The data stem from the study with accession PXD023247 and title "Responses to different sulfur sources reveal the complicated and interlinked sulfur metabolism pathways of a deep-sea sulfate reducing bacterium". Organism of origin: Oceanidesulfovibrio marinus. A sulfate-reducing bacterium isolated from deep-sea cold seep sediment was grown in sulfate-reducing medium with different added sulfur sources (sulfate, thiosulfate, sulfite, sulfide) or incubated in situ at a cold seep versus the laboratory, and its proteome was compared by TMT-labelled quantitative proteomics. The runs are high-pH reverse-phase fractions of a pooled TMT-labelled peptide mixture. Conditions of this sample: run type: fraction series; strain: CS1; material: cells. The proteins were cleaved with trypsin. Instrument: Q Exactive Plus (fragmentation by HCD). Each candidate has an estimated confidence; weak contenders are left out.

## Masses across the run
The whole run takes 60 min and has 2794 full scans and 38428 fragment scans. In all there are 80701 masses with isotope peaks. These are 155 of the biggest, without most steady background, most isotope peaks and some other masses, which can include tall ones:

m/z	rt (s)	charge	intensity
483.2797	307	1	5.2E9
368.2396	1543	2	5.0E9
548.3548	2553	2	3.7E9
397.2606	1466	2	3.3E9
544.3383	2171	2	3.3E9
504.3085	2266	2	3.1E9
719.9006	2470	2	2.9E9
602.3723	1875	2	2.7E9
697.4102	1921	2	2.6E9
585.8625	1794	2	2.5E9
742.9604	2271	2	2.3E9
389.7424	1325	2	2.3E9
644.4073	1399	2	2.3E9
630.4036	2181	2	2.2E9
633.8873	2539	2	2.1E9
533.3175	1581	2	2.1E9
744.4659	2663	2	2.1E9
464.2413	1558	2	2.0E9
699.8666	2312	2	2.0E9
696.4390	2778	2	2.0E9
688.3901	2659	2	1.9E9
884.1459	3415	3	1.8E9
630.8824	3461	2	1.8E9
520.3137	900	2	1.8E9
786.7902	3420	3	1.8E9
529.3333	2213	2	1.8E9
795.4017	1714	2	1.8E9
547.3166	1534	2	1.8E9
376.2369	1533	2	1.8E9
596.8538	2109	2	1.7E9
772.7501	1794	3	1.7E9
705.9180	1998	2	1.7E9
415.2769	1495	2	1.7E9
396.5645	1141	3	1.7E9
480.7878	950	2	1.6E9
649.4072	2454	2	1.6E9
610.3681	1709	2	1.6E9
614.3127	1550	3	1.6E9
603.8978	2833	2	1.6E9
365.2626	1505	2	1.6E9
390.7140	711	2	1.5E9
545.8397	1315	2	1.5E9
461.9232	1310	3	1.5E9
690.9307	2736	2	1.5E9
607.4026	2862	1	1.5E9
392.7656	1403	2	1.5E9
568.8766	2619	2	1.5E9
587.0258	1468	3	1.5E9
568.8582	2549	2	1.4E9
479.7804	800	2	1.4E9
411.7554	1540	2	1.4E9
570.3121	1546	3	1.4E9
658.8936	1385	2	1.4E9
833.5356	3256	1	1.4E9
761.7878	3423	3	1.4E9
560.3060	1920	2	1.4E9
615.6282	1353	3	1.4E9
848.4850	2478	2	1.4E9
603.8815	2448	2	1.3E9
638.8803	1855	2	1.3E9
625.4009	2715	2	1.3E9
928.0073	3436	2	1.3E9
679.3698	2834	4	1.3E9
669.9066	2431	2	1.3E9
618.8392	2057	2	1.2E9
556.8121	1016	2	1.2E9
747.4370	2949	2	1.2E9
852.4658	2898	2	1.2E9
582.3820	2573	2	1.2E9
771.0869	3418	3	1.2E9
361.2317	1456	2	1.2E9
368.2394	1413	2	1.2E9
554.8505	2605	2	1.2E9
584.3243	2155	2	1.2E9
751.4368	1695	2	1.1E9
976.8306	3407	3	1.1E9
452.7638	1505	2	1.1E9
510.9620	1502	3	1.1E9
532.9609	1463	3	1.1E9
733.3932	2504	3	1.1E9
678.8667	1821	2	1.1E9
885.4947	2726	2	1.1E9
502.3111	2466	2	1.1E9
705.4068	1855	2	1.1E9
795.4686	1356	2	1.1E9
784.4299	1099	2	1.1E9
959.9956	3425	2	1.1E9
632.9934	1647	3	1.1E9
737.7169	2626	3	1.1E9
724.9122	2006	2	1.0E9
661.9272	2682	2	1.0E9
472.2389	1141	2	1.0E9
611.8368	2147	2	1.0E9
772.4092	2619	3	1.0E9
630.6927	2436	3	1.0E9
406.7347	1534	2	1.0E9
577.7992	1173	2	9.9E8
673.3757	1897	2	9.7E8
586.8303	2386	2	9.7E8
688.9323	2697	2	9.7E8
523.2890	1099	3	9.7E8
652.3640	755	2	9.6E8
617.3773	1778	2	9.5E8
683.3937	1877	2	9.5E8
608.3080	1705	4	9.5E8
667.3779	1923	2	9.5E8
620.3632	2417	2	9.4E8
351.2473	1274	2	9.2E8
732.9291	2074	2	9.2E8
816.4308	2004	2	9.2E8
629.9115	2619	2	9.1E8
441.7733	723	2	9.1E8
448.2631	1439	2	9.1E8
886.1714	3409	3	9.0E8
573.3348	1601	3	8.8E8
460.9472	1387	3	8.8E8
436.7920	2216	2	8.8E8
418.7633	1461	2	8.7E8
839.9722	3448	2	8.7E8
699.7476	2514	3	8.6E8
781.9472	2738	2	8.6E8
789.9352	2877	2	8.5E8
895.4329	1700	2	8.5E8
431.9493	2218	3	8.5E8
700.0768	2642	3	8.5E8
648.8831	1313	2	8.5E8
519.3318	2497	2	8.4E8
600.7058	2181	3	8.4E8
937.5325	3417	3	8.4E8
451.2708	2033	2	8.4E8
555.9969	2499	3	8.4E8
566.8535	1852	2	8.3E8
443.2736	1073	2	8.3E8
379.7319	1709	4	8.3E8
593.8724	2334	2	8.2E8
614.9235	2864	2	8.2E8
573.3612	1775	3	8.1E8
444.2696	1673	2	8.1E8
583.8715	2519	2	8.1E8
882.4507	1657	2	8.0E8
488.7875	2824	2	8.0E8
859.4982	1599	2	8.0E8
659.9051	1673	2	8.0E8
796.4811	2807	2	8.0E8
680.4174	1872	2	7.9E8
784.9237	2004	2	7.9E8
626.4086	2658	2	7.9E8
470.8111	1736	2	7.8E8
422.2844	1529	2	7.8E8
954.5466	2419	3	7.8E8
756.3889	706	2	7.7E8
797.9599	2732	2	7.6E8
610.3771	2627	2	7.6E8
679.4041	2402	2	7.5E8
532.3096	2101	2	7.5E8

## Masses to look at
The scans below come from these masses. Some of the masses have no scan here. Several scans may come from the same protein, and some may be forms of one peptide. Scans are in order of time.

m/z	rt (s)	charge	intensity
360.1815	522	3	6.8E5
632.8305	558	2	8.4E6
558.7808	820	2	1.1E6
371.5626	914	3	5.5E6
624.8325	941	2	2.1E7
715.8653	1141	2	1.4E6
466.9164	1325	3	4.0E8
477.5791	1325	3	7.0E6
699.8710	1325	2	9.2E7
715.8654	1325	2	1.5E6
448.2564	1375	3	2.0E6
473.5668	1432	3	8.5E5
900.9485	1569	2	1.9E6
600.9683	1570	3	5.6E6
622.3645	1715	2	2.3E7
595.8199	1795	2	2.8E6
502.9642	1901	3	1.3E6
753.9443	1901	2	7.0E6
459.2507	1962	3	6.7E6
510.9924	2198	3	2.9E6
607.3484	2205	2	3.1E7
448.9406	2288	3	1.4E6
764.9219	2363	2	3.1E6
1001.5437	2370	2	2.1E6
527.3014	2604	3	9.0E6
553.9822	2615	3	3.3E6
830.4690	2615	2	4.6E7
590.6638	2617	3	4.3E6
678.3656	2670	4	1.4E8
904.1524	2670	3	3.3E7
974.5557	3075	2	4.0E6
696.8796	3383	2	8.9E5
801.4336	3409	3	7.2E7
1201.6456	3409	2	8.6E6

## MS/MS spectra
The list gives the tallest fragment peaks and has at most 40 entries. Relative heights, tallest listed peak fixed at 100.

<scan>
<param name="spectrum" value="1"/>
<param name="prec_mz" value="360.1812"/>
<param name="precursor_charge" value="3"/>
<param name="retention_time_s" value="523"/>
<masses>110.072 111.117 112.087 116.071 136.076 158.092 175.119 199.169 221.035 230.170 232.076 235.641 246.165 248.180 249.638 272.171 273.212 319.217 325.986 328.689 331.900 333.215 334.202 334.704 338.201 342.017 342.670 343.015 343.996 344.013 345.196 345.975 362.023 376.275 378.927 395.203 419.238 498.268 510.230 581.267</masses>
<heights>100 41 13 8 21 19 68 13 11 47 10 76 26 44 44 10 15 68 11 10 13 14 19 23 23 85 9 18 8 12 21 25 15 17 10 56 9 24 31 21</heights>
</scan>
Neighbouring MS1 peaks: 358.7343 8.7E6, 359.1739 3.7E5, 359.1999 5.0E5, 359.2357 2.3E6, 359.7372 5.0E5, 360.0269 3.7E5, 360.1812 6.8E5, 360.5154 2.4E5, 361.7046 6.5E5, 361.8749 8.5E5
Matches:
1. [TMT6plex]-MHADGYR (90%)
Source protein: DUF362 domain-containing protein (E8L03_14505, A0ABX6NHE7)
Interpreted peaks:
110.072	immonium H
112.087	immonium R-17
136.076	immonium Y
158.092	y1-17
175.119	y1
230.170	cleaved tag
249.638	b2^2
333.215	a1
342.670	b4^2
395.203	y3
498.268	b2
510.230	y4
581.267	y5

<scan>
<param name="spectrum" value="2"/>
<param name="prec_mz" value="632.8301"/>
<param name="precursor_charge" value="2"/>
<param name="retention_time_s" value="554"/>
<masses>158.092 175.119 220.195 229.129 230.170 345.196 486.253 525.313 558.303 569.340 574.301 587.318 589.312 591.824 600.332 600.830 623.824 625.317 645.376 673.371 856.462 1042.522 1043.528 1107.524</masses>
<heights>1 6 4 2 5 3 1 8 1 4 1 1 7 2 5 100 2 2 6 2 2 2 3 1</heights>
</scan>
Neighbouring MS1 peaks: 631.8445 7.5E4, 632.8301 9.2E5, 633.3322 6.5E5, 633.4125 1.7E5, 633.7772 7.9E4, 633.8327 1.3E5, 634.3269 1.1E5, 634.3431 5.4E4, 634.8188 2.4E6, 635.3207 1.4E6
Matches:
1. [TMT6plex]-DTQVM[Oxidation]AGAAR (90%)
Source protein: Alcohol dehydrogenase (DQK91_20045, A0A6P1ZBU1)
Interpreted peaks:
158.092	y1-17
175.119	y1
229.129	y2-17
230.170	cleaved tag
345.196	b1
574.301	b3
600.830	p-64^2
623.824	p-18^2
645.376	a4
673.371	b4
856.462	y9-64

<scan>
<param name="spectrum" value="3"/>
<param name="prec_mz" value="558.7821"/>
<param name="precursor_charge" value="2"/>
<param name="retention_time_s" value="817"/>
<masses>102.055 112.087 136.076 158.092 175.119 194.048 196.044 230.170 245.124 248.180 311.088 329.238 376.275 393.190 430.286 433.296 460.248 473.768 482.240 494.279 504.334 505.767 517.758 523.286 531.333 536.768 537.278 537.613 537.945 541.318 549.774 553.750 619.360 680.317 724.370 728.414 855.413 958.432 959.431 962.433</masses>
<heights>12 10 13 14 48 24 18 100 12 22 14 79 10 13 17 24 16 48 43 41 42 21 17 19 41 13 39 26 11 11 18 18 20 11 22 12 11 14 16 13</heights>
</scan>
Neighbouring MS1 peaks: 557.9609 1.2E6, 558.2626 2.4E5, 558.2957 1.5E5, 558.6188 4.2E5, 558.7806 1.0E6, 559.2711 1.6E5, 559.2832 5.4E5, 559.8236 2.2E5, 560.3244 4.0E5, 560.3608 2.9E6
Matches:
1. [TMT6plex]-TTYEMSR (90%)
Source protein: dTDP-4-dehydrorhamnose reductase (E8L03_01295, A0ABX6NAM6)
Interpreted peaks:
102.055	immonium E
112.087	immonium R-17
136.076	immonium Y
158.092	y1-17
175.119	y1
230.170	cleaved tag
245.124	y2-17
393.190	y3
549.774	p-18^2
724.370	b4
855.413	b5

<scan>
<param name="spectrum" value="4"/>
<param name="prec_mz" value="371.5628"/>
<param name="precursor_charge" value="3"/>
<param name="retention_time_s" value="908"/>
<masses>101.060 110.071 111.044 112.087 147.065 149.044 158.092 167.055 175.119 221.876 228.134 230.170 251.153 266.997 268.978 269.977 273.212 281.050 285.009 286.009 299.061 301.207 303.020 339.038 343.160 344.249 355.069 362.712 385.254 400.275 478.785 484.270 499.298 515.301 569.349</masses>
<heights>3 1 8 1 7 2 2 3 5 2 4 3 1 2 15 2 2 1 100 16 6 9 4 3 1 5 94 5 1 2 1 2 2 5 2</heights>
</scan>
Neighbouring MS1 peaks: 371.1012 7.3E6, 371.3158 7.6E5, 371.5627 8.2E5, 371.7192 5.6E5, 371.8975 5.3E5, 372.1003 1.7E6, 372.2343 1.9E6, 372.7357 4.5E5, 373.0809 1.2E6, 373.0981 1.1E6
Matches:
1. [TMT6plex]-DRLPQVR (90%)
Source protein: Radical SAM protein (E8L03_08915, A0ABX6NEK9)
Interpreted peaks:
112.087	immonium R-17
158.092	y1-17
175.119	y1
230.170	cleaved tag
251.153	b2^2
484.270	b2-17
499.298	y4

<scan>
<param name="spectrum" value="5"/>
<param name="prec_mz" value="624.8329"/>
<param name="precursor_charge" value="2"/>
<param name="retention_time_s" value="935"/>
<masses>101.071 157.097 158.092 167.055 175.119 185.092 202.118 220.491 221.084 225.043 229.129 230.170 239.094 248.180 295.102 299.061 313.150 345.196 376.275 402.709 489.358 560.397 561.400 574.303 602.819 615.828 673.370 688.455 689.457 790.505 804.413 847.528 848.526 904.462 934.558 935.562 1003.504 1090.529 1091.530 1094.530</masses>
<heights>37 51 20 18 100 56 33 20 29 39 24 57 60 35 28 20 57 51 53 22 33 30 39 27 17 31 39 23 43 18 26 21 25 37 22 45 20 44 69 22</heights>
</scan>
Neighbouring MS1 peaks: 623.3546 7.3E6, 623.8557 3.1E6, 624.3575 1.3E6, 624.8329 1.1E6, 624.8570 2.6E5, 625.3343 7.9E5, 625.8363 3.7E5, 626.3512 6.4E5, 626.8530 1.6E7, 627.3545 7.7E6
Compared with scan 2, this peptide measures about 15.99 Da lighter. Recurring here: scan 2's b1, b3, b4 and y1.
Matches:
1. [TMT6plex]-DTQVMAGAAR (99%)
Source protein: Alcohol dehydrogenase (DQK91_20045, A0A6P1ZBU1)
Interpreted peaks:
101.071	immonium Q
158.092	y1-17
175.119	y1
229.129	y2-17
230.170	cleaved tag
345.196	b1
574.303	b3
615.828	p-18^2
673.370	b4
804.413	b5
904.462	y9
1003.504	b8

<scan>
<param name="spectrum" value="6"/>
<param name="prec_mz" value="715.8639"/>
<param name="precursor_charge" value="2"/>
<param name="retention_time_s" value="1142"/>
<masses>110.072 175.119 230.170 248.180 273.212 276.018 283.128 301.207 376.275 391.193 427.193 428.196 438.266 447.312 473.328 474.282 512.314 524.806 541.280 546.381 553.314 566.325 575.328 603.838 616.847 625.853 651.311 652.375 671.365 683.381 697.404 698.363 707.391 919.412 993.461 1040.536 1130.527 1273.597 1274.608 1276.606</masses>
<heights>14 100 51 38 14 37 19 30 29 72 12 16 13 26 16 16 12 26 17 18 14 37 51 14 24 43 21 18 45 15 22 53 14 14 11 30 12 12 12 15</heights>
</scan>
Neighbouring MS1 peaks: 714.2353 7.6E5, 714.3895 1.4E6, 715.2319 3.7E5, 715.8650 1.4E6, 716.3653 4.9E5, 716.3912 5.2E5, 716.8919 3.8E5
Matches:
1. [TMT6plex]-AHGW[Dioxidation]IVDSER (35%)
Source protein: Ferrous iron transport protein B (feoB, A0ABX6NGD5), if the peptide is right
Interpreted peaks:
110.072	immonium H
175.119	y1
230.170	cleaved tag
273.212	a1
301.207	b1
391.193	y3
438.266	b2
919.412	y7-17
993.461	y8
1040.536	b7
1130.527	y9

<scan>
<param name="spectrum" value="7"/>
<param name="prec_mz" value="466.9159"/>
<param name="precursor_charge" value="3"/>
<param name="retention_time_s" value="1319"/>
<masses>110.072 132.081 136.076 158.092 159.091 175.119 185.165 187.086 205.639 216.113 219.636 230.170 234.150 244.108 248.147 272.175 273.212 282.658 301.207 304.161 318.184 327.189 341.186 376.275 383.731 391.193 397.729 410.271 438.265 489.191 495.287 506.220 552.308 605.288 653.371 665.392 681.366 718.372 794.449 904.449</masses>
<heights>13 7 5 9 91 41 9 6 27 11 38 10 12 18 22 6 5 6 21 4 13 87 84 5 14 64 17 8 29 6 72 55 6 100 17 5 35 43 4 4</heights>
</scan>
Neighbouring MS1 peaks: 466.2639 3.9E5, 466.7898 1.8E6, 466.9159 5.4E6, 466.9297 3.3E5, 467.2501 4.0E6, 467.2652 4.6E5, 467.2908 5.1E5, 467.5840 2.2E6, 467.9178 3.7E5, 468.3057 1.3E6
Matches:
1. [TMT6plex]-AHGWIVDSER (99%)
Source protein: Ferrous iron transport protein B (feoB, A0ABX6NGD5)
Interpreted peaks:
110.072	immonium H
158.092	y1-17
159.091	immonium W
175.119	y1
216.113	internal GW-28
219.636	b2^2
230.170	cleaved tag
244.108	internal GW
248.147	b3^2
273.212	a1
301.207	b1
304.161	y2
341.186	b4^2
391.193	y3
397.729	b5^2
410.271	a2
438.265	b2
489.191	y4-17
495.287	b3
506.220	y4
605.288	y5
653.371	a4
681.366	b4
718.372	y6
794.449	b5
904.449	y7

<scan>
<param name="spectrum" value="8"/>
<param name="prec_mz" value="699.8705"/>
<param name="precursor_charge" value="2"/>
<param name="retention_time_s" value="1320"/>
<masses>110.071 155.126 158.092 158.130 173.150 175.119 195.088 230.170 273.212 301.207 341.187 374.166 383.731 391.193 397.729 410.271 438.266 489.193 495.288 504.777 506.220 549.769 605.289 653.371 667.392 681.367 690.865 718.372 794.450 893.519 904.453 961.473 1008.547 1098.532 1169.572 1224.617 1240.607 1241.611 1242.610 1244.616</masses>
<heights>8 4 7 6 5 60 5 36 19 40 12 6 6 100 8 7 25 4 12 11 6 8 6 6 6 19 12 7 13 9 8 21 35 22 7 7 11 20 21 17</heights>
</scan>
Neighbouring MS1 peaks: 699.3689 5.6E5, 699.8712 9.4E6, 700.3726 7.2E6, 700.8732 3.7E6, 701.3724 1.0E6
The same neutral mass as scan 7, in a different charge state and at about the same time. Shared peaks include scan 7's b5, b5^2, y1, y3, y4, y5, y6 and y7.
Matches:
1. [TMT6plex]-AHGWIVDSER (99%)
Source protein: Ferrous iron transport protein B (feoB, A0ABX6NGD5)
Interpreted peaks:
110.071	immonium H
158.092	y1-17
175.119	y1
195.088	internal HG
230.170	cleaved tag
273.212	a1
301.207	b1
374.166	y3-17
391.193	y3
397.729	b5^2
410.271	a2
438.266	b2
489.193	y4-17
495.288	b3
504.777	b7^2
506.220	y4
549.769	y9^2
605.289	y5
653.371	a4
681.367	b4
690.865	p-18^2
718.372	y6
794.450	b5
893.519	b6
904.453	y7
961.473	y8
1008.547	b7
1098.532	y9
1224.617	b9

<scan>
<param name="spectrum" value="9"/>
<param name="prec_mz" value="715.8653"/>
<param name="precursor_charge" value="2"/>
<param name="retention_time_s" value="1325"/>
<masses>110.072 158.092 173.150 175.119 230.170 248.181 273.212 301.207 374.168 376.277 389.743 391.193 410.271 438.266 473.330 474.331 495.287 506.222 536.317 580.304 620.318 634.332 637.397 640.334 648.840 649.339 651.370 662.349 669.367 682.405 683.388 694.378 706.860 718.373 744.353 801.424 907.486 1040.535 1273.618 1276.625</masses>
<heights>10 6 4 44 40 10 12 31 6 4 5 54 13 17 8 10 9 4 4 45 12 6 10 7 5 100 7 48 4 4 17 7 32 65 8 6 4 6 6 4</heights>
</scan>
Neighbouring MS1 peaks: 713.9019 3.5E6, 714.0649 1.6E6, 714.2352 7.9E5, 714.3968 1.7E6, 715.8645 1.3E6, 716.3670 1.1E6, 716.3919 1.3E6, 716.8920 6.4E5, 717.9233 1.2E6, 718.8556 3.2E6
Compared with scan 8, this peptide measures about 31.99 Da heavier. Shared peaks include that scan's b1, b2, b3, y1, y3, y4 and y6. Shifted by that mass: scan 8's b7 to 1040.535.
Matches:
1. [TMT6plex]-AHGW[Dioxidation]IVDSER (90%)
Source protein: Ferrous iron transport protein B (feoB, A0ABX6NGD5)
Interpreted peaks:
110.072	immonium H
158.092	y1-17
175.119	y1
230.170	cleaved tag
273.212	a1
301.207	b1
374.168	y3-17
391.193	y3
410.271	a2
438.266	b2
495.287	b3
506.222	y4
706.860	p-18^2
718.373	y6
1040.535	b7

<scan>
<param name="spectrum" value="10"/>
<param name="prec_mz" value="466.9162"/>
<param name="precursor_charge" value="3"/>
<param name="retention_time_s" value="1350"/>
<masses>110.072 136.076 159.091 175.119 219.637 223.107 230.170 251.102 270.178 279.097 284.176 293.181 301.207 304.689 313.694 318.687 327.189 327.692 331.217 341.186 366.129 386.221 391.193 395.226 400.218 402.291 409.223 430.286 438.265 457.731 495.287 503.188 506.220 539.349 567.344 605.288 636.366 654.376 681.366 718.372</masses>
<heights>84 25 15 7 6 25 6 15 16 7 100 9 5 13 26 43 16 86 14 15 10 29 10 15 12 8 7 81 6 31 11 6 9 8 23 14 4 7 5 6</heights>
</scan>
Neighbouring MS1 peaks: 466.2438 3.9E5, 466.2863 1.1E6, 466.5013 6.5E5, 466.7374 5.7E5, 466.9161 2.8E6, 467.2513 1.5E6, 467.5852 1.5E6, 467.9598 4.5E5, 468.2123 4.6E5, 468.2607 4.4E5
The same neutral mass as scan 8, at another charge and at about the same time. Shared peaks include scan 8's b2, b3, b4, y1, y3, y4, y5 and y6.
Matches:
1. [TMT6plex]-AHGWIVDSER (99%)
Source protein: Ferrous iron transport protein B (feoB, A0ABX6NGD5)
Interpreted peaks:
110.072	immonium H
159.091	immonium W
175.119	y1
219.637	b2^2
230.170	cleaved tag
301.207	b1
341.186	b4^2
391.193	y3
438.265	b2
495.287	b3
506.220	y4
605.288	y5
681.366	b4
718.372	y6

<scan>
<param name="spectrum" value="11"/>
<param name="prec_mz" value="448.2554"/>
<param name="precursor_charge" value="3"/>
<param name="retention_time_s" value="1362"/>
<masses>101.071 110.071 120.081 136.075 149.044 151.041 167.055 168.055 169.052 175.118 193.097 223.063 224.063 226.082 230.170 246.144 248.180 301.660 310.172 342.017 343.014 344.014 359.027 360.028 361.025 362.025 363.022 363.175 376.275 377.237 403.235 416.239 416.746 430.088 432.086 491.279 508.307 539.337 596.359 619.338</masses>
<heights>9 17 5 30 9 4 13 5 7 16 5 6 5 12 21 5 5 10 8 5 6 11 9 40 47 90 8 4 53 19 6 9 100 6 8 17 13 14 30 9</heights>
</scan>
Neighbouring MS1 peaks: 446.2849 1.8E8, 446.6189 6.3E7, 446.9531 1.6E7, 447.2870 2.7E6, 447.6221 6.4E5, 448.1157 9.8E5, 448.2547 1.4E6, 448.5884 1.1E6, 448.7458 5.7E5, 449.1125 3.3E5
Matches:
1. [TMT6plex]-FNQQGYK[TMT6plex] (99%)
Source protein: (Fe-S)-binding protein (DQK91_04180, A0A6P1ZJV7)
Interpreted peaks:
101.071	immonium Q
120.081	immonium F
136.075	immonium Y
230.170	cleaved tag
376.275	y1
377.237	b1
491.279	b2
539.337	y2
596.359	y3
619.338	b3

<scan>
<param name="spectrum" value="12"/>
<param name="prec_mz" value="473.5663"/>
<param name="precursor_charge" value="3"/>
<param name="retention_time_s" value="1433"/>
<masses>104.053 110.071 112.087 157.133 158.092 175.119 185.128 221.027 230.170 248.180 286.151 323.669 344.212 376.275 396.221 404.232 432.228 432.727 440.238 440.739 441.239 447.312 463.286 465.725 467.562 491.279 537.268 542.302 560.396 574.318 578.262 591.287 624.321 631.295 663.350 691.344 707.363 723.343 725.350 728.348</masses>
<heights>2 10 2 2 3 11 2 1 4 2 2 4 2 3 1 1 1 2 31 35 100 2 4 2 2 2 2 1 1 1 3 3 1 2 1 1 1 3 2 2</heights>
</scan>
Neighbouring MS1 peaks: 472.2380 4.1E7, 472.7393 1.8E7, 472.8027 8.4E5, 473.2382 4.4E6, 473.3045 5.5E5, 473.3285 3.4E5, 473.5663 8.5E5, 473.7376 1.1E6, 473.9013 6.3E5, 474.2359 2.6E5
Matches:
1. [TMT6plex]-GMC[Carbamidomethyl]IHTWER (90%)
Source protein: Ferrous iron transport protein B (feoB, A0ABX6NGD5)
Interpreted peaks:
104.053	immonium M
110.071	immonium H
112.087	immonium R-17
158.092	y1-17
175.119	y1
230.170	cleaved tag
286.151	y2-18
467.562	p-18^3
578.262	b3
591.287	y4
663.350	a4
691.344	b4
728.348	y5

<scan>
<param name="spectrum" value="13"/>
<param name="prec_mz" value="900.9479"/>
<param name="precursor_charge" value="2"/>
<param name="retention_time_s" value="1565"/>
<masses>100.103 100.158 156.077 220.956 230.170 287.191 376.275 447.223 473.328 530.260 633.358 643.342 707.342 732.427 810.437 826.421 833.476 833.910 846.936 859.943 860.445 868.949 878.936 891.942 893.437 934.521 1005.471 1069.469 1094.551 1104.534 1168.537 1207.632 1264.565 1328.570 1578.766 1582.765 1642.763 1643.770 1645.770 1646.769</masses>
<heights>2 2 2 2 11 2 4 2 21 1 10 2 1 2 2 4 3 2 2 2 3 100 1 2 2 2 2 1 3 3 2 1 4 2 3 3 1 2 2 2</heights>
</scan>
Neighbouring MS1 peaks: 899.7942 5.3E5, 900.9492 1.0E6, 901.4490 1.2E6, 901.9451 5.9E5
Matches:
1. [TMT6plex]-GC[Carbamidomethyl]M[Oxidation]LC[Carbamidomethyl]TTVC[Carbamidomethyl]PK[TMT6plex] (99%)
Source protein: (Fe-S)-binding protein (DQK91_04180, A0A6P1ZJV7)
Interpreted peaks:
230.170	cleaved tag
287.191	b1
376.275	y1
447.223	b2
473.328	y2
530.260	b3-64
633.358	y3
643.342	b4-64
707.342	b4
732.427	y4
833.476	y5
868.949	p-64^2
891.942	p-18^2
934.521	y6
1005.471	b7-64
1069.469	b7
1094.551	y7
1104.534	b8-64
1168.537	b8
1207.632	y8
1264.565	b9-64
1328.570	b9

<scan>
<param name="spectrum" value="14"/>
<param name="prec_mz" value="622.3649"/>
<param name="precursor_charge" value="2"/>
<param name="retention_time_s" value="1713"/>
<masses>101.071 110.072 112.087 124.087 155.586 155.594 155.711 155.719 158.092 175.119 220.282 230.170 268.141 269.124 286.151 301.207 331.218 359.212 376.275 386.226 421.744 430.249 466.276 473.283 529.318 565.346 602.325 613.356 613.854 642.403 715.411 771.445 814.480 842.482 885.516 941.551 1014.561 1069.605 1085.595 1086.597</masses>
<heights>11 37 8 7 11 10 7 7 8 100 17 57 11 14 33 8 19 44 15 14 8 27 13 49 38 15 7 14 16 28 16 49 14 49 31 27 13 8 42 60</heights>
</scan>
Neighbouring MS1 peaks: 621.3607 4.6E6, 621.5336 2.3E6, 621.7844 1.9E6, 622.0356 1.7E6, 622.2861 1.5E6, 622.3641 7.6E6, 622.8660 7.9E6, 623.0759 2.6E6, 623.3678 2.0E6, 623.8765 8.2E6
Matches:
1. [TMT6plex]-EAVLEAVQR (99%)
Source protein: Alcohol dehydrogenase (DQK91_20045, A0A6P1ZBU1)
Interpreted peaks:
101.071	immonium Q
112.087	immonium R-17
158.092	y1-17
175.119	y1
230.170	cleaved tag
286.151	y2-17
331.218	a1
359.212	b1
430.249	b2
473.283	y4
529.318	b3
602.325	y5
613.356	p-18^2
613.854	p-17^2
642.403	b4
715.411	y6
771.445	b5
814.480	y7
842.482	b6
885.516	y8
941.551	b7
1069.605	b8

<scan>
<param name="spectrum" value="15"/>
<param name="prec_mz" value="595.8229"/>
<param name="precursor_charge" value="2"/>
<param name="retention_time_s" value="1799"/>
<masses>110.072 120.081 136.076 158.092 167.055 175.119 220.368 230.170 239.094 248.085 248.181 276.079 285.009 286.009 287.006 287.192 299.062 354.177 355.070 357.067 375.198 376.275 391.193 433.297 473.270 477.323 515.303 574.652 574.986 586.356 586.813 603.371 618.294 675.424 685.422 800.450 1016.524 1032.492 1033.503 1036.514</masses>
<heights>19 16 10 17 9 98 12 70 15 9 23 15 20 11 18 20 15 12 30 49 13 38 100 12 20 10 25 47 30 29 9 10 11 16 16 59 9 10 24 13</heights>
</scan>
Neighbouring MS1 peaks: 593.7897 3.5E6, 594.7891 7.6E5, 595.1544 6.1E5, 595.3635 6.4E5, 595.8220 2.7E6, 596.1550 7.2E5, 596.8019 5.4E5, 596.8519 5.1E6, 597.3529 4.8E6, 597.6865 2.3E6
Against scan 7, the neutral mass is about 208.09 Da lighter. The peaks in common include that scan's y1 and y3. Moved by the same mass: scan 7's b3 to 287.192 (b1 here), b4 to 473.270 (b2 here), b5 to 586.356 (b3 here).
Matches:
1. [TMT6plex]-GWIVDSER (98%)
Source protein: Ferrous iron transport protein B (feoB, A0ABX6NGD5)
Interpreted peaks:
158.092	y1-17
175.119	y1
230.170	cleaved tag
287.192	b1
391.193	y3
473.270	b2
586.356	b3
586.813	p-18^2
685.422	b4
800.450	b5
1016.524	b7

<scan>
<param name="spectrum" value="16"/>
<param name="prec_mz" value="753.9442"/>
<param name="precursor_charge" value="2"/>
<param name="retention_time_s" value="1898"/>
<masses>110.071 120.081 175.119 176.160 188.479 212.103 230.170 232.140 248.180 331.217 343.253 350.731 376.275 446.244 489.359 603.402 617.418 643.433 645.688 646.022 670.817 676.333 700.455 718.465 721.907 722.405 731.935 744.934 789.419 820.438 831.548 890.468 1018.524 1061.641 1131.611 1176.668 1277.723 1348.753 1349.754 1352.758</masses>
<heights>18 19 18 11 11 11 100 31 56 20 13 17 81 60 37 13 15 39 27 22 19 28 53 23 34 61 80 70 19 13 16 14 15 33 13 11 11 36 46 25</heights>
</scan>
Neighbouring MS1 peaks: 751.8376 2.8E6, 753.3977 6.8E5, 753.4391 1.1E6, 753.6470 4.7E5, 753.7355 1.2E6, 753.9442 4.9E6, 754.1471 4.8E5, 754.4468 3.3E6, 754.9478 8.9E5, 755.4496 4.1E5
Matches:
1. [TMT6plex]-TDTELTQLK[TMT6plex] (99%)
Source protein: Radical SAM protein (E8L03_08915, A0ABX6NEK9)
Interpreted peaks:
230.170	cleaved tag
331.217	b1
350.731	y4-18^2
376.275	y1
446.244	b2
489.359	y2
617.418	y3
676.333	b4
700.455	y4-18
718.465	y4
744.934	p-18^2
789.419	b5
831.548	y5
890.468	b6
1018.524	b7
1061.641	y7
1131.611	b8
1176.668	y8

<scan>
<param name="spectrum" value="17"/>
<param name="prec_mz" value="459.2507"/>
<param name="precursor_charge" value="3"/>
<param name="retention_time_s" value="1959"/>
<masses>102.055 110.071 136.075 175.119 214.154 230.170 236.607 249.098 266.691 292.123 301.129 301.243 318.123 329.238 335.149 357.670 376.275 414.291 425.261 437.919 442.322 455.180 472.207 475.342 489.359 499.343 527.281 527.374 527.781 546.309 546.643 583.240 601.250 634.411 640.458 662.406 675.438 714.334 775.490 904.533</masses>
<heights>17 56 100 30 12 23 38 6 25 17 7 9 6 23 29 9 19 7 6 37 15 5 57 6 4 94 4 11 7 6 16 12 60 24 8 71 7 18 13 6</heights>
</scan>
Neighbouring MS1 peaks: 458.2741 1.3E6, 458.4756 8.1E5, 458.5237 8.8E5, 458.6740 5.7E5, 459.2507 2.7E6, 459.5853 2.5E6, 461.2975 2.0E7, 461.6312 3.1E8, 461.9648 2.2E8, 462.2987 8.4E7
Matches:
1. [TMT6plex]-VLGYLEHC[Carbamidomethyl]R (99%)
Source protein: Uncharacterized protein (DQK91_02550, A0A6P1ZMS7)
Interpreted peaks:
102.055	immonium E
110.071	immonium H
136.075	immonium Y
175.119	y1
230.170	cleaved tag
236.607	y3^2
292.123	y4-18^2
301.129	y4^2
301.243	a1
318.123	y2-17
329.238	b1
335.149	y2
357.670	y5^2
442.322	b2
455.180	y3-17
472.207	y3
499.343	b3
583.240	y4-18
601.250	y4
634.411	a4
662.406	b4
714.334	y5
775.490	b5
904.533	b6

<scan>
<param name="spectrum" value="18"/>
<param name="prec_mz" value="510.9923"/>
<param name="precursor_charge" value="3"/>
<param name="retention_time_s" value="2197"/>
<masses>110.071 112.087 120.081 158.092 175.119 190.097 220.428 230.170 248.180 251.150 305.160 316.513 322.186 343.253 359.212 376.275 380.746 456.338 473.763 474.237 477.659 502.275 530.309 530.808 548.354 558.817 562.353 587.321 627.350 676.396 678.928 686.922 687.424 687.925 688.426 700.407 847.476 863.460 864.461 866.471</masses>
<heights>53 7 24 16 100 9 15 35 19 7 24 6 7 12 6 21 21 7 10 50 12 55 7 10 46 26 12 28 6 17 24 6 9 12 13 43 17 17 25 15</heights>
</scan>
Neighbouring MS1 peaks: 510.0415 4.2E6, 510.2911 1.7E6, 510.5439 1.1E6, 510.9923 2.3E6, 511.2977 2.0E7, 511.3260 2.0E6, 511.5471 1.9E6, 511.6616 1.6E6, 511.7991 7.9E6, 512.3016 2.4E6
Matches:
1. [TMT6plex]-ILLSDK[TMT6plex]IDR (60%)
Source protein: Ferrous iron transport protein B (feoB, A0ABX6NGD5), if the peptide is right
Interpreted peaks:
112.087	immonium R-17
158.092	y1-17
175.119	y1
230.170	cleaved tag
343.253	b1
359.212	y7^3
380.746	y4^2
456.338	b2
678.928	b8^2

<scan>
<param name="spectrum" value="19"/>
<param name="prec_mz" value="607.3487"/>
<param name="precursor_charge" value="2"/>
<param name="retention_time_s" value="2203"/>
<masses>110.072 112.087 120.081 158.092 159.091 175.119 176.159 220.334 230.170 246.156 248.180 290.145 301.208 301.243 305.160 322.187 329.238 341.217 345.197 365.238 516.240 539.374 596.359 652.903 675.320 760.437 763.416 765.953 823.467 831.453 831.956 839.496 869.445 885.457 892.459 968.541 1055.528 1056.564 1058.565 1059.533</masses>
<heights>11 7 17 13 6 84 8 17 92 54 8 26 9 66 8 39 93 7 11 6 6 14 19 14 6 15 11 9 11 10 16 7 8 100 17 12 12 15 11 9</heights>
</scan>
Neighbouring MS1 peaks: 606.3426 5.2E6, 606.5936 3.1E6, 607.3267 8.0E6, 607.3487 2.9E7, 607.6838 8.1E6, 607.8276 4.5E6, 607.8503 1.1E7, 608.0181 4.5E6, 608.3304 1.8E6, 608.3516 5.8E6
Matches:
1. [TMT6plex]-VPLWNEAR (99%)
Source protein: DUF362 domain-containing protein (E8L03_14505, A0ABX6NHE7)
Interpreted peaks:
112.087	immonium R-17
158.092	y1-17
159.091	immonium W
175.119	y1
230.170	cleaved tag
246.156	y2
301.243	a1
329.238	b1
539.374	b3
675.320	y5
839.496	b5
885.457	y7
968.541	b6

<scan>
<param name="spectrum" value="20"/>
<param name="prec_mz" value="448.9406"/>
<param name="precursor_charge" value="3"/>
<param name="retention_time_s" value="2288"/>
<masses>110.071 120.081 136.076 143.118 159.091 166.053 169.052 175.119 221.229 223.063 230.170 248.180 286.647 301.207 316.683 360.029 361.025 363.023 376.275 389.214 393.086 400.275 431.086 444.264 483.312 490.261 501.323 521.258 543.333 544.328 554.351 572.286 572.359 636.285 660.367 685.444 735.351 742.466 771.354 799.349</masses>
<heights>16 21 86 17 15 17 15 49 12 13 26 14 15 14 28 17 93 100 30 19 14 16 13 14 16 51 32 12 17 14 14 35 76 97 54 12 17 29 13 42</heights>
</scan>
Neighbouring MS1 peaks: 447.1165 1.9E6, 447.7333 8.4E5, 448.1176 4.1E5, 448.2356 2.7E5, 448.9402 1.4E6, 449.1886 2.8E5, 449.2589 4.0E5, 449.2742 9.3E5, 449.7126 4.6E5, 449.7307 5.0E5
Matches:
1. [TMT6plex]-AVTALGLTVDR (99%)
Source protein: HEAT repeat domain-containing protein (DQK91_19605, A0A6P1ZER3)
Interpreted peaks:
175.119	y1
230.170	cleaved tag
301.207	b1
389.214	y3
400.275	b2
483.312	b3-18
490.261	y4
501.323	b3
554.351	b4-18
572.359	b4
660.367	y6
685.444	b5
742.466	b6

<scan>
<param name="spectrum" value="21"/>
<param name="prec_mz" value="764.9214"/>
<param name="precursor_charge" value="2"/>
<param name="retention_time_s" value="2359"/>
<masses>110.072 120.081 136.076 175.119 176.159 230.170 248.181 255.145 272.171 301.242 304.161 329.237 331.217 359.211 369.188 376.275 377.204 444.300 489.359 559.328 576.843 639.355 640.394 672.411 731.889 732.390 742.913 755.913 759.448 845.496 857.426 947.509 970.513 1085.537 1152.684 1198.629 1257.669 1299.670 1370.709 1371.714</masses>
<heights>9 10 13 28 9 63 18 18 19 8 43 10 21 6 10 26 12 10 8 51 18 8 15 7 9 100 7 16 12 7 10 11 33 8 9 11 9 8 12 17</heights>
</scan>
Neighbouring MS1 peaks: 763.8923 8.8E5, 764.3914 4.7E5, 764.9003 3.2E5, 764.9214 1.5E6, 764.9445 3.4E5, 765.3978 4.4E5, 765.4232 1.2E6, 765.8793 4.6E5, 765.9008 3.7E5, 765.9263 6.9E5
Matches:
1. [TMT6plex]-TLDLSMGPVNPR (99%)
Source protein: Glycosyltransferase family 9 protein (E8L03_07840, A0ABX6NFC2)
Interpreted peaks:
175.119	y1
230.170	cleaved tag
255.145	y2-17
272.171	y2
331.217	b1
369.188	y3-17
444.300	b2
559.328	b3
639.355	y6
672.411	b4
755.913	p-18^2
759.448	b5
857.426	y8
947.509	b7
970.513	y9
1085.537	y10
1198.629	y11
1257.669	b10

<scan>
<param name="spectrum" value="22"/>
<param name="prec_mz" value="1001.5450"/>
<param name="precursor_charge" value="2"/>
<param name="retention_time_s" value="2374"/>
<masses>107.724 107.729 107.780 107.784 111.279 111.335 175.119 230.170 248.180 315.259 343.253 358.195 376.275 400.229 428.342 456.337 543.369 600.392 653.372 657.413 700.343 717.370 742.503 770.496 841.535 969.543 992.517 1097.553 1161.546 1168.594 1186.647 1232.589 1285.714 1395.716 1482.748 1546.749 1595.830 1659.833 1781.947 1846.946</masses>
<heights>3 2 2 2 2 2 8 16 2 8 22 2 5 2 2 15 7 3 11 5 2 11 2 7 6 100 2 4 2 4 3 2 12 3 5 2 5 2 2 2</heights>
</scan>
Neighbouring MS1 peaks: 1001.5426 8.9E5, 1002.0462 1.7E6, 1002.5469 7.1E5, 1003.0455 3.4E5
Matches:
1. [TMT6plex]-IISGGIAGGC[Carbamidomethyl]AVPGVM[Oxidation]AAR (85%)
2. [TMT6plex]-IISGGIAGGC[Carbamidomethyl]AVP[Oxidation]GVMAAR (15%)
Source protein: Ferrous iron transport protein B (feoB, A0ABX6NGD5)
Interpreted peaks for the first candidate:
175.119	y1
230.170	cleaved tag
315.259	a1
343.253	b1
400.229	y4-64
428.342	a2
456.337	b2
543.369	b3
600.392	b4
653.372	y7-64
657.413	b5
700.343	y7-17
717.370	y7
742.503	a6
770.496	b6
841.535	b7
969.543	p-64^2
1097.553	y12-64
1161.546	y12
1168.594	y13-64
1186.647	b11
1232.589	y13
1285.714	b12
1395.716	y16-64
1482.748	y17-64
1546.749	y17
1595.830	y18-64
1659.833	y18

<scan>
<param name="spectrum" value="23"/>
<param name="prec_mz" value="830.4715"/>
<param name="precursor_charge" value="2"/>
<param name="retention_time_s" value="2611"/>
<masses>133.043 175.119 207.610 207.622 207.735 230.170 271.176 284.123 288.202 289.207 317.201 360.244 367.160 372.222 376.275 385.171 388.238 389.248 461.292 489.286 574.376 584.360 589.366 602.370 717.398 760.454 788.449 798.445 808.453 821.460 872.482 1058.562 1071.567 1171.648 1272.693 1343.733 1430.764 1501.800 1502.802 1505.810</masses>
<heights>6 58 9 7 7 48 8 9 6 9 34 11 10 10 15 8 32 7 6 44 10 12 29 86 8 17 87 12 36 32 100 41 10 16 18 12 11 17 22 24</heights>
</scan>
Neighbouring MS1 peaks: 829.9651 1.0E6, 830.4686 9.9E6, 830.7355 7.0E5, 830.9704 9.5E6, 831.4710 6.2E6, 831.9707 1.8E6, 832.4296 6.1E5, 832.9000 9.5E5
Matches:
1. [TMT6plex]-SATLWPGETVTLR (99%)
Source protein: Uncharacterized protein (DQK91_09215, A0A6P1ZGH5)
Interpreted peaks:
175.119	y1
230.170	cleaved tag
271.176	y2-17
284.123	internal PGE
288.202	y2
289.207	a1
317.201	b1
360.244	a2
372.222	y3-17
385.171	internal PGET
388.238	b2
389.248	y3
461.292	a3
489.286	b3
574.376	a4
584.360	b4-18
589.366	y5
602.370	b4
760.454	a5
788.449	b5
821.460	p-18^2
872.482	y8
1058.562	y9
1071.567	b8
1171.648	y10
1272.693	y11
1343.733	y12

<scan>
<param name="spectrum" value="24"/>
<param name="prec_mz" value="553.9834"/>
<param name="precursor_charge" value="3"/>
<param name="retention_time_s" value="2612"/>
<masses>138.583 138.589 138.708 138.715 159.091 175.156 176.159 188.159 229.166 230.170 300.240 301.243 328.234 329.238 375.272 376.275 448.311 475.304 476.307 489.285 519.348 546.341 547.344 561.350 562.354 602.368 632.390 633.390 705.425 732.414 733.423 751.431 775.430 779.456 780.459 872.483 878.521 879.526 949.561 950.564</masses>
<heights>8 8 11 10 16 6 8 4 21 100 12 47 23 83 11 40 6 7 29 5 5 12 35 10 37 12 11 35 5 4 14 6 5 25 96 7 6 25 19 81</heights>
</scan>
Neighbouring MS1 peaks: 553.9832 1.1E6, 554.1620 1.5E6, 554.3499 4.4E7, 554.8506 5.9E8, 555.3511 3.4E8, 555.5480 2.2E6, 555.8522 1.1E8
The same neutral mass as scan 23, in a different charge state and at about the same time. The peaks in common include scan 23's b3, b4 and y8.
Matches:
1. [TMT6plex]-SATLWPGETVTLR (90%)
Source protein: Uncharacterized protein (DQK91_09215, A0A6P1ZGH5)
Interpreted peaks:
159.091	immonium W
230.170	cleaved tag
489.285	b3
602.368	b4
775.430	y7
872.483	y8

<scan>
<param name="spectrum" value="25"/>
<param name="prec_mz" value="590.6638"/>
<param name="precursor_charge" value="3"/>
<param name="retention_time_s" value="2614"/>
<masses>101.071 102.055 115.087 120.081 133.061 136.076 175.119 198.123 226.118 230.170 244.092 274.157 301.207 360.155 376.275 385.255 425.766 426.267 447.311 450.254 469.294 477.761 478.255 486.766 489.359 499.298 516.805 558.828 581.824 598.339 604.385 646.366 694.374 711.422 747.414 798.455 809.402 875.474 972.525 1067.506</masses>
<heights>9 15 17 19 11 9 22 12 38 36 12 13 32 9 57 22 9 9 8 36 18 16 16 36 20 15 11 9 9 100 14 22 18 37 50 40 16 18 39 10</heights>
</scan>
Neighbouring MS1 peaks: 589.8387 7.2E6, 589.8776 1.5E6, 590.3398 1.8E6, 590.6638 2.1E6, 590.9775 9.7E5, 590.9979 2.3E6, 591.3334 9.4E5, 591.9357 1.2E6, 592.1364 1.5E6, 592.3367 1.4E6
Matches:
1. [TMT6plex]-APAELSPQTFNPLR (99%)
Source protein: DUF362 domain-containing protein (E8L03_14505, A0ABX6NHE7)
Interpreted peaks:
101.071	immonium Q
102.055	immonium E
120.081	immonium F
175.119	y1
198.123	internal PQ-28
226.118	internal PQ
230.170	cleaved tag
301.207	b1
385.255	y3
469.294	b3
477.761	y8-18^2
478.255	y8-17^2
486.766	y8^2
499.298	y4
598.339	b4
646.366	y5
711.422	b5
747.414	y6
798.455	b6
875.474	y7
972.525	y8

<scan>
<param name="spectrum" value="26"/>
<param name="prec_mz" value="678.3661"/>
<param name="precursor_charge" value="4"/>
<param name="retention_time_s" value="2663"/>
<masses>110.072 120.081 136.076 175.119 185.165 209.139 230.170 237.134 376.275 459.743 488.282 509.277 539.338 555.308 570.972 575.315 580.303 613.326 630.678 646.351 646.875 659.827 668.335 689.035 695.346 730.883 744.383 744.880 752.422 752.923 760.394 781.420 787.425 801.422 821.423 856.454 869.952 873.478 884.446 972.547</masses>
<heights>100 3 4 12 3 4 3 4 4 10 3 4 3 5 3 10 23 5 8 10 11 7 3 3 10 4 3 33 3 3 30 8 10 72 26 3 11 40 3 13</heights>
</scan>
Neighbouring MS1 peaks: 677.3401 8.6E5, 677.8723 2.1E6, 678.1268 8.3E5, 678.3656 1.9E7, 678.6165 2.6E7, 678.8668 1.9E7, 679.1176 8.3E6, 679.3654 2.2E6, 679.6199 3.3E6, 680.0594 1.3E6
Matches:
1. [TMT6plex]-EYLADERPDAVIHVLNASALER (99%)
Source protein: Ferrous iron transport protein B (feoB, A0ABX6NGD5)
Interpreted peaks:
110.072	immonium H
136.076	immonium Y
175.119	y1
209.139	internal HV-28
230.170	cleaved tag
237.134	internal HV
488.282	y4
555.308	y10^2
575.315	y5
580.303	b13^3
613.326	b14^3
630.678	y17^3
646.351	y6
659.827	b9^2
689.035	b16^3
695.346	b10^2
744.880	b11^2
760.394	y7
801.422	b12^2
821.423	b5
856.454	y8-17
869.952	b13^2
873.478	y8
972.547	y9

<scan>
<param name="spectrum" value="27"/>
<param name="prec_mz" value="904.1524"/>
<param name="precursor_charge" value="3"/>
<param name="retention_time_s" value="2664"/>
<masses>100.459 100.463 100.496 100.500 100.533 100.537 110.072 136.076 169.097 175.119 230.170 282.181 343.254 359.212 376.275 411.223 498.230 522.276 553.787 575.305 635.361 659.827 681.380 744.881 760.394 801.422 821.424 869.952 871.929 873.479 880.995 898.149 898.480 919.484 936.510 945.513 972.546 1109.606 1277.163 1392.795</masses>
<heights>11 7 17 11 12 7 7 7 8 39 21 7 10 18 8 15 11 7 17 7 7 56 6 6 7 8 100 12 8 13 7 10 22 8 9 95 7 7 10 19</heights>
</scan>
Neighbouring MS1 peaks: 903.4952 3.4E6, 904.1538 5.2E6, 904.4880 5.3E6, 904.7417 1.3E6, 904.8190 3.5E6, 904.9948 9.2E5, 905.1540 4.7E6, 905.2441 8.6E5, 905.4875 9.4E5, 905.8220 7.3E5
The same neutral mass as scan 26, in a different charge state and at about the same time. The peaks in common include that scan's b9^2, b11^2, b12^2, b13^2, y1, y7, y8 and y9.
Matches:
1. [TMT6plex]-EYLADERPDAVIHVLNASALER (99%)
Source protein: Ferrous iron transport protein B (feoB, A0ABX6NGD5)
Interpreted peaks:
110.072	immonium H
136.076	immonium Y
175.119	y1
230.170	cleaved tag
359.212	b1
498.230	internal DERP
522.276	b2
553.787	b7^2
635.361	b3
659.827	b9^2
744.881	b11^2
760.394	y7
801.422	b12^2
821.424	b5
869.952	b13^2
873.479	y8
880.995	y16^2
898.149	p-18^3
898.480	p-17^3
919.484	b14^2
936.510	y17-18^2
945.513	y17^2
972.546	y9
1109.606	y10
1392.795	y13

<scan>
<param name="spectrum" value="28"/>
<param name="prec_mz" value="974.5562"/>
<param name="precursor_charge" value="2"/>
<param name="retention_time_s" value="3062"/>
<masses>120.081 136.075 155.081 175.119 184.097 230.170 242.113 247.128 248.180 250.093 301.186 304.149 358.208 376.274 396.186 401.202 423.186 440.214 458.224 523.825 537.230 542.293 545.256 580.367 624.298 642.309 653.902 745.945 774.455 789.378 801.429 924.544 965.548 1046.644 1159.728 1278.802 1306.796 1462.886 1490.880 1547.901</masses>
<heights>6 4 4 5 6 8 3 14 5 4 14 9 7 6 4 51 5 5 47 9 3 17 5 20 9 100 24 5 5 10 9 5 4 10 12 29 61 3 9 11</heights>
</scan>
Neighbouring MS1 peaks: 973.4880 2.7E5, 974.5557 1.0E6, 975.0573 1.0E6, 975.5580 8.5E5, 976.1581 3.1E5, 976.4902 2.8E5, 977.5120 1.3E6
Matches: unknown

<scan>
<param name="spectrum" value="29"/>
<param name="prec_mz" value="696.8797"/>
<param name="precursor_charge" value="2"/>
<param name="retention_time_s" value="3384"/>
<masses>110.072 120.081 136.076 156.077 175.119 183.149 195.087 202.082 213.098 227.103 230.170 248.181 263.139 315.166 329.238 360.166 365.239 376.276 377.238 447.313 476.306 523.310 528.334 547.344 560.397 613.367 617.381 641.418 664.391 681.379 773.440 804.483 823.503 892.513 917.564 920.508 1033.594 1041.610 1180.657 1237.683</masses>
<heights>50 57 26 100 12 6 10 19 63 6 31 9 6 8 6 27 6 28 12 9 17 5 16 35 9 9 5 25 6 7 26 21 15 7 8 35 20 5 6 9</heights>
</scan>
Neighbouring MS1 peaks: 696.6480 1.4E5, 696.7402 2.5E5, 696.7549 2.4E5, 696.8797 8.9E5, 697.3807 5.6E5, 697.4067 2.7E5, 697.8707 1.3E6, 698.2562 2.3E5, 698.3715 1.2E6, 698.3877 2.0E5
Matches:
1. [TMT6plex]-FVAPEFIFGH (99%)
Source protein: Alcohol dehydrogenase (DQK91_20045, A0A6P1ZBU1)
Interpreted peaks:
110.072	immonium H
120.081	immonium F
156.077	y1
195.087	y2-18
213.098	y2
227.103	internal PE
230.170	cleaved tag
360.166	y3
377.238	b1
476.306	b2
547.344	b3
773.440	b5
892.513	a6
920.508	b6
1033.594	b7
1180.657	b8
1237.683	b9

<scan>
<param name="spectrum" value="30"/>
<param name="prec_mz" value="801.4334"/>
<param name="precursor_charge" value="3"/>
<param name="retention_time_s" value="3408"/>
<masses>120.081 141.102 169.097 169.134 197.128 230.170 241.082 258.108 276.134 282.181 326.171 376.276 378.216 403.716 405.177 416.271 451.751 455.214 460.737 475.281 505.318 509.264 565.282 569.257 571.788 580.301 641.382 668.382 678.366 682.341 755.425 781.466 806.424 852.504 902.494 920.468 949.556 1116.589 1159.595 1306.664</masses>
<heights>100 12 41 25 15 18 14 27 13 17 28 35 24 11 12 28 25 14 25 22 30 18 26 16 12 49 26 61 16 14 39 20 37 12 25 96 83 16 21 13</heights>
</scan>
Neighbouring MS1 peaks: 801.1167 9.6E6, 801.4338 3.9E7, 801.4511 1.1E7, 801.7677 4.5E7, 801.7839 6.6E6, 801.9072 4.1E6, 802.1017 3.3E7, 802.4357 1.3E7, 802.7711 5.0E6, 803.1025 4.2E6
Matches:
1. [TMT6plex]-VSPQNFQEFFPAIYEK[TMT6plex] (99%)
Source protein: Conjugal transfer protein TraB (DQK91_13910, A0A6P1ZFE7)
Interpreted peaks:
120.081	immonium F
141.102	internal PA-28
169.097	internal PA
230.170	cleaved tag
258.108	internal QE
276.134	internal FQ
282.181	internal PAI
376.276	y1
405.177	internal FQE
416.271	b2
475.281	y6^2
505.318	y2
641.382	b4
668.382	y3
755.425	b5
781.466	y4
852.504	y5
902.494	b6
949.556	y6
1159.595	b8
1306.664	b9

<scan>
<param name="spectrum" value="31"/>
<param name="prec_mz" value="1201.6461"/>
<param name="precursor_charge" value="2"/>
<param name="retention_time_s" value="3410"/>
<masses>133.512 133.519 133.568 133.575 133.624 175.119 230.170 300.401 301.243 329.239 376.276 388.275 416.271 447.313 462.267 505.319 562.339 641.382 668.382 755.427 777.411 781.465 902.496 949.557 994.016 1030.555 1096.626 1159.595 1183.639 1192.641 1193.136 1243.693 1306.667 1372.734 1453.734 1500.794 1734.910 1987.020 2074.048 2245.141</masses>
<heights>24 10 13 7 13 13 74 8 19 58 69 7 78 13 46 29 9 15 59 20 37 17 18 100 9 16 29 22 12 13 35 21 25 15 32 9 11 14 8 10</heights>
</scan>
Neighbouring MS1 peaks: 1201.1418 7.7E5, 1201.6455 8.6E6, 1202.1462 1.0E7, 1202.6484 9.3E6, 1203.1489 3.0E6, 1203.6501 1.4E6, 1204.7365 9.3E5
The same neutral mass as scan 30, in a different charge state and at about the same time. Shared peaks include scan 30's b6, b8, b9, y1, y2, y3, y4 and y6.
Matches:
1. [TMT6plex]-VSPQNFQEFFPAIYEK[TMT6plex] (99%)
Source protein: Conjugal transfer protein TraB (DQK91_13910, A0A6P1ZFE7)
Interpreted peaks:
230.170	cleaved tag
301.243	a1
329.239	b1
376.276	y1
388.275	a2
416.271	b2
505.319	y2
641.382	b4
668.382	y3
755.427	b5
781.465	y4
902.496	b6
949.557	y6
994.016	y14^2
1030.555	b7
1096.626	y7
1159.595	b8
1192.641	p-18^2
1193.136	p-17^2
1243.693	y8
1306.667	b9
1372.734	y9
1453.734	b10
1500.794	y10
1734.910	b13
1987.020	y14
2074.048	y15

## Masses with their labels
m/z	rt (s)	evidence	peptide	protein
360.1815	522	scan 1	[TMT6plex]-MHADGYR	DUF362 domain-containing protein (A0ABX6NHE7)
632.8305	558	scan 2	[TMT6plex]-DTQVM[Oxidation]AGAAR	Alcohol dehydrogenase (A0A6P1ZBU1)
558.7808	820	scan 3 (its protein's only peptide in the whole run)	[TMT6plex]-TTYEMSR	dTDP-4-dehydrorhamnose reductase (A0ABX6NAM6) (rests on one peptide)
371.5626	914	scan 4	[TMT6plex]-DRLPQVR	Radical SAM protein (A0ABX6NEK9)
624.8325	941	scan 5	[TMT6plex]-DTQVMAGAAR	Alcohol dehydrogenase (A0A6P1ZBU1)
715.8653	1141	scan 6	[TMT6plex]-AHGW[Dioxidation]IVDSER (only a guess)	feoB, if the peptide is right
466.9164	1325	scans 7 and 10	[TMT6plex]-AHGWIVDSER	feoB
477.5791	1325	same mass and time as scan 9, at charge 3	[TMT6plex]-AHGW[Dioxidation]IVDSER	feoB
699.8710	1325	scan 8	[TMT6plex]-AHGWIVDSER	feoB
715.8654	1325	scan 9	[TMT6plex]-AHGW[Dioxidation]IVDSER	feoB
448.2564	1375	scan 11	[TMT6plex]-FNQQGYK[TMT6plex]	(Fe-S)-binding protein (A0A6P1ZJV7)
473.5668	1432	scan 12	[TMT6plex]-GMC[Carbamidomethyl]IHTWER	feoB
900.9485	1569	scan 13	[TMT6plex]-GC[Carbamidomethyl]M[Oxidation]LC[Carbamidomethyl]TTVC[Carbamidomethyl]PK[TMT6plex]	(Fe-S)-binding protein (A0A6P1ZJV7)
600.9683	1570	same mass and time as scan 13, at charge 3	[TMT6plex]-GC[Carbamidomethyl]M[Oxidation]LC[Carbamidomethyl]TTVC[Carbamidomethyl]PK[TMT6plex]	(Fe-S)-binding protein (A0A6P1ZJV7)
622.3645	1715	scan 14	[TMT6plex]-EAVLEAVQR	Alcohol dehydrogenase (A0A6P1ZBU1)
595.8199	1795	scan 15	[TMT6plex]-GWIVDSER	feoB
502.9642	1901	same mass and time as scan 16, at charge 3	[TMT6plex]-TDTELTQLK[TMT6plex]	Radical SAM protein (A0ABX6NEK9)
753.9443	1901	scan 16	[TMT6plex]-TDTELTQLK[TMT6plex]	Radical SAM protein (A0ABX6NEK9)
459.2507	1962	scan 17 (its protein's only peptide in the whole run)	[TMT6plex]-VLGYLEHC[Carbamidomethyl]R	Uncharacterized protein (A0A6P1ZMS7) (rests on one peptide)
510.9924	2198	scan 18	[TMT6plex]-ILLSDK[TMT6plex]IDR (uncertain)	feoB, if the peptide is right
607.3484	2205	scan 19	[TMT6plex]-VPLWNEAR	DUF362 domain-containing protein (A0ABX6NHE7)
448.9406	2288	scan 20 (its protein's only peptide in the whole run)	[TMT6plex]-AVTALGLTVDR	HEAT repeat domain-containing protein (A0A6P1ZER3) (rests on one peptide)
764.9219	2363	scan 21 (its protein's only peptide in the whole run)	[TMT6plex]-TLDLSMGPVNPR	Glycosyltransferase family 9 protein (A0ABX6NFC2) (rests on one peptide)
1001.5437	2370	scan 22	[TMT6plex]-IISGGIAGGC[Carbamidomethyl]AVPGVM[Oxidation]AAR (site uncertain)	feoB
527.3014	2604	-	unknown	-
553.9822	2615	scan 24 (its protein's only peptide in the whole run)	[TMT6plex]-SATLWPGETVTLR	Uncharacterized protein (A0A6P1ZGH5) (rests on one peptide)
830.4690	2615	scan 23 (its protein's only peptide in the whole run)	[TMT6plex]-SATLWPGETVTLR	Uncharacterized protein (A0A6P1ZGH5) (rests on one peptide)
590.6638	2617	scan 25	[TMT6plex]-APAELSPQTFNPLR	DUF362 domain-containing protein (A0ABX6NHE7)
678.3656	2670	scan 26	[TMT6plex]-EYLADERPDAVIHVLNASALER	feoB
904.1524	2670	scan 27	[TMT6plex]-EYLADERPDAVIHVLNASALER	feoB
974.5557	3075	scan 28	unknown	-
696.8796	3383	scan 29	[TMT6plex]-FVAPEFIFGH	Alcohol dehydrogenase (A0A6P1ZBU1)
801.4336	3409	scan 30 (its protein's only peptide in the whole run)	[TMT6plex]-VSPQNFQEFFPAIYEK[TMT6plex]	Conjugal transfer protein TraB (A0A6P1ZFE7) (rests on one peptide)
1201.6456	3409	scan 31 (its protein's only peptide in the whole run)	[TMT6plex]-VSPQNFQEFFPAIYEK[TMT6plex]	Conjugal transfer protein TraB (A0A6P1ZFE7) (rests on one peptide)

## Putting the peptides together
- Scans 1, 19 and 25: 3 peptides of DUF362 domain-containing protein (E8L03_14505, A0ABX6NHE7). These scans cover residues 15-21, 250-257 and 286-299 of its 313 residues.
- Scans 2, 5, 14 and 29: 3 peptides of Alcohol dehydrogenase (DQK91_20045, A0A6P1ZBU1). These scans cover residues 12-21, 79-88 and 327-335 of its 389 residues.
- Scans 4 and 16: 2 peptides of Radical SAM protein (E8L03_08915, A0ABX6NEK9). These scans cover residues 90-96 and 111-119 of its 289 residues.
- Scans 7, 8, 9, 10, 12, 15, 22, 26 and 27: 5 peptides of Ferrous iron transport protein B (feoB, A0ABX6NGD5). These scans cover residues 76-97, 124-133, 408-426 and 513-521 of its 731 residues. Scans 6 and 18 may belong here too.
- Scans 11 and 13: 2 peptides of (Fe-S)-binding protein (DQK91_04180, A0A6P1ZJV7). These scans cover residues 13-23 and 32-38 of its 82 residues.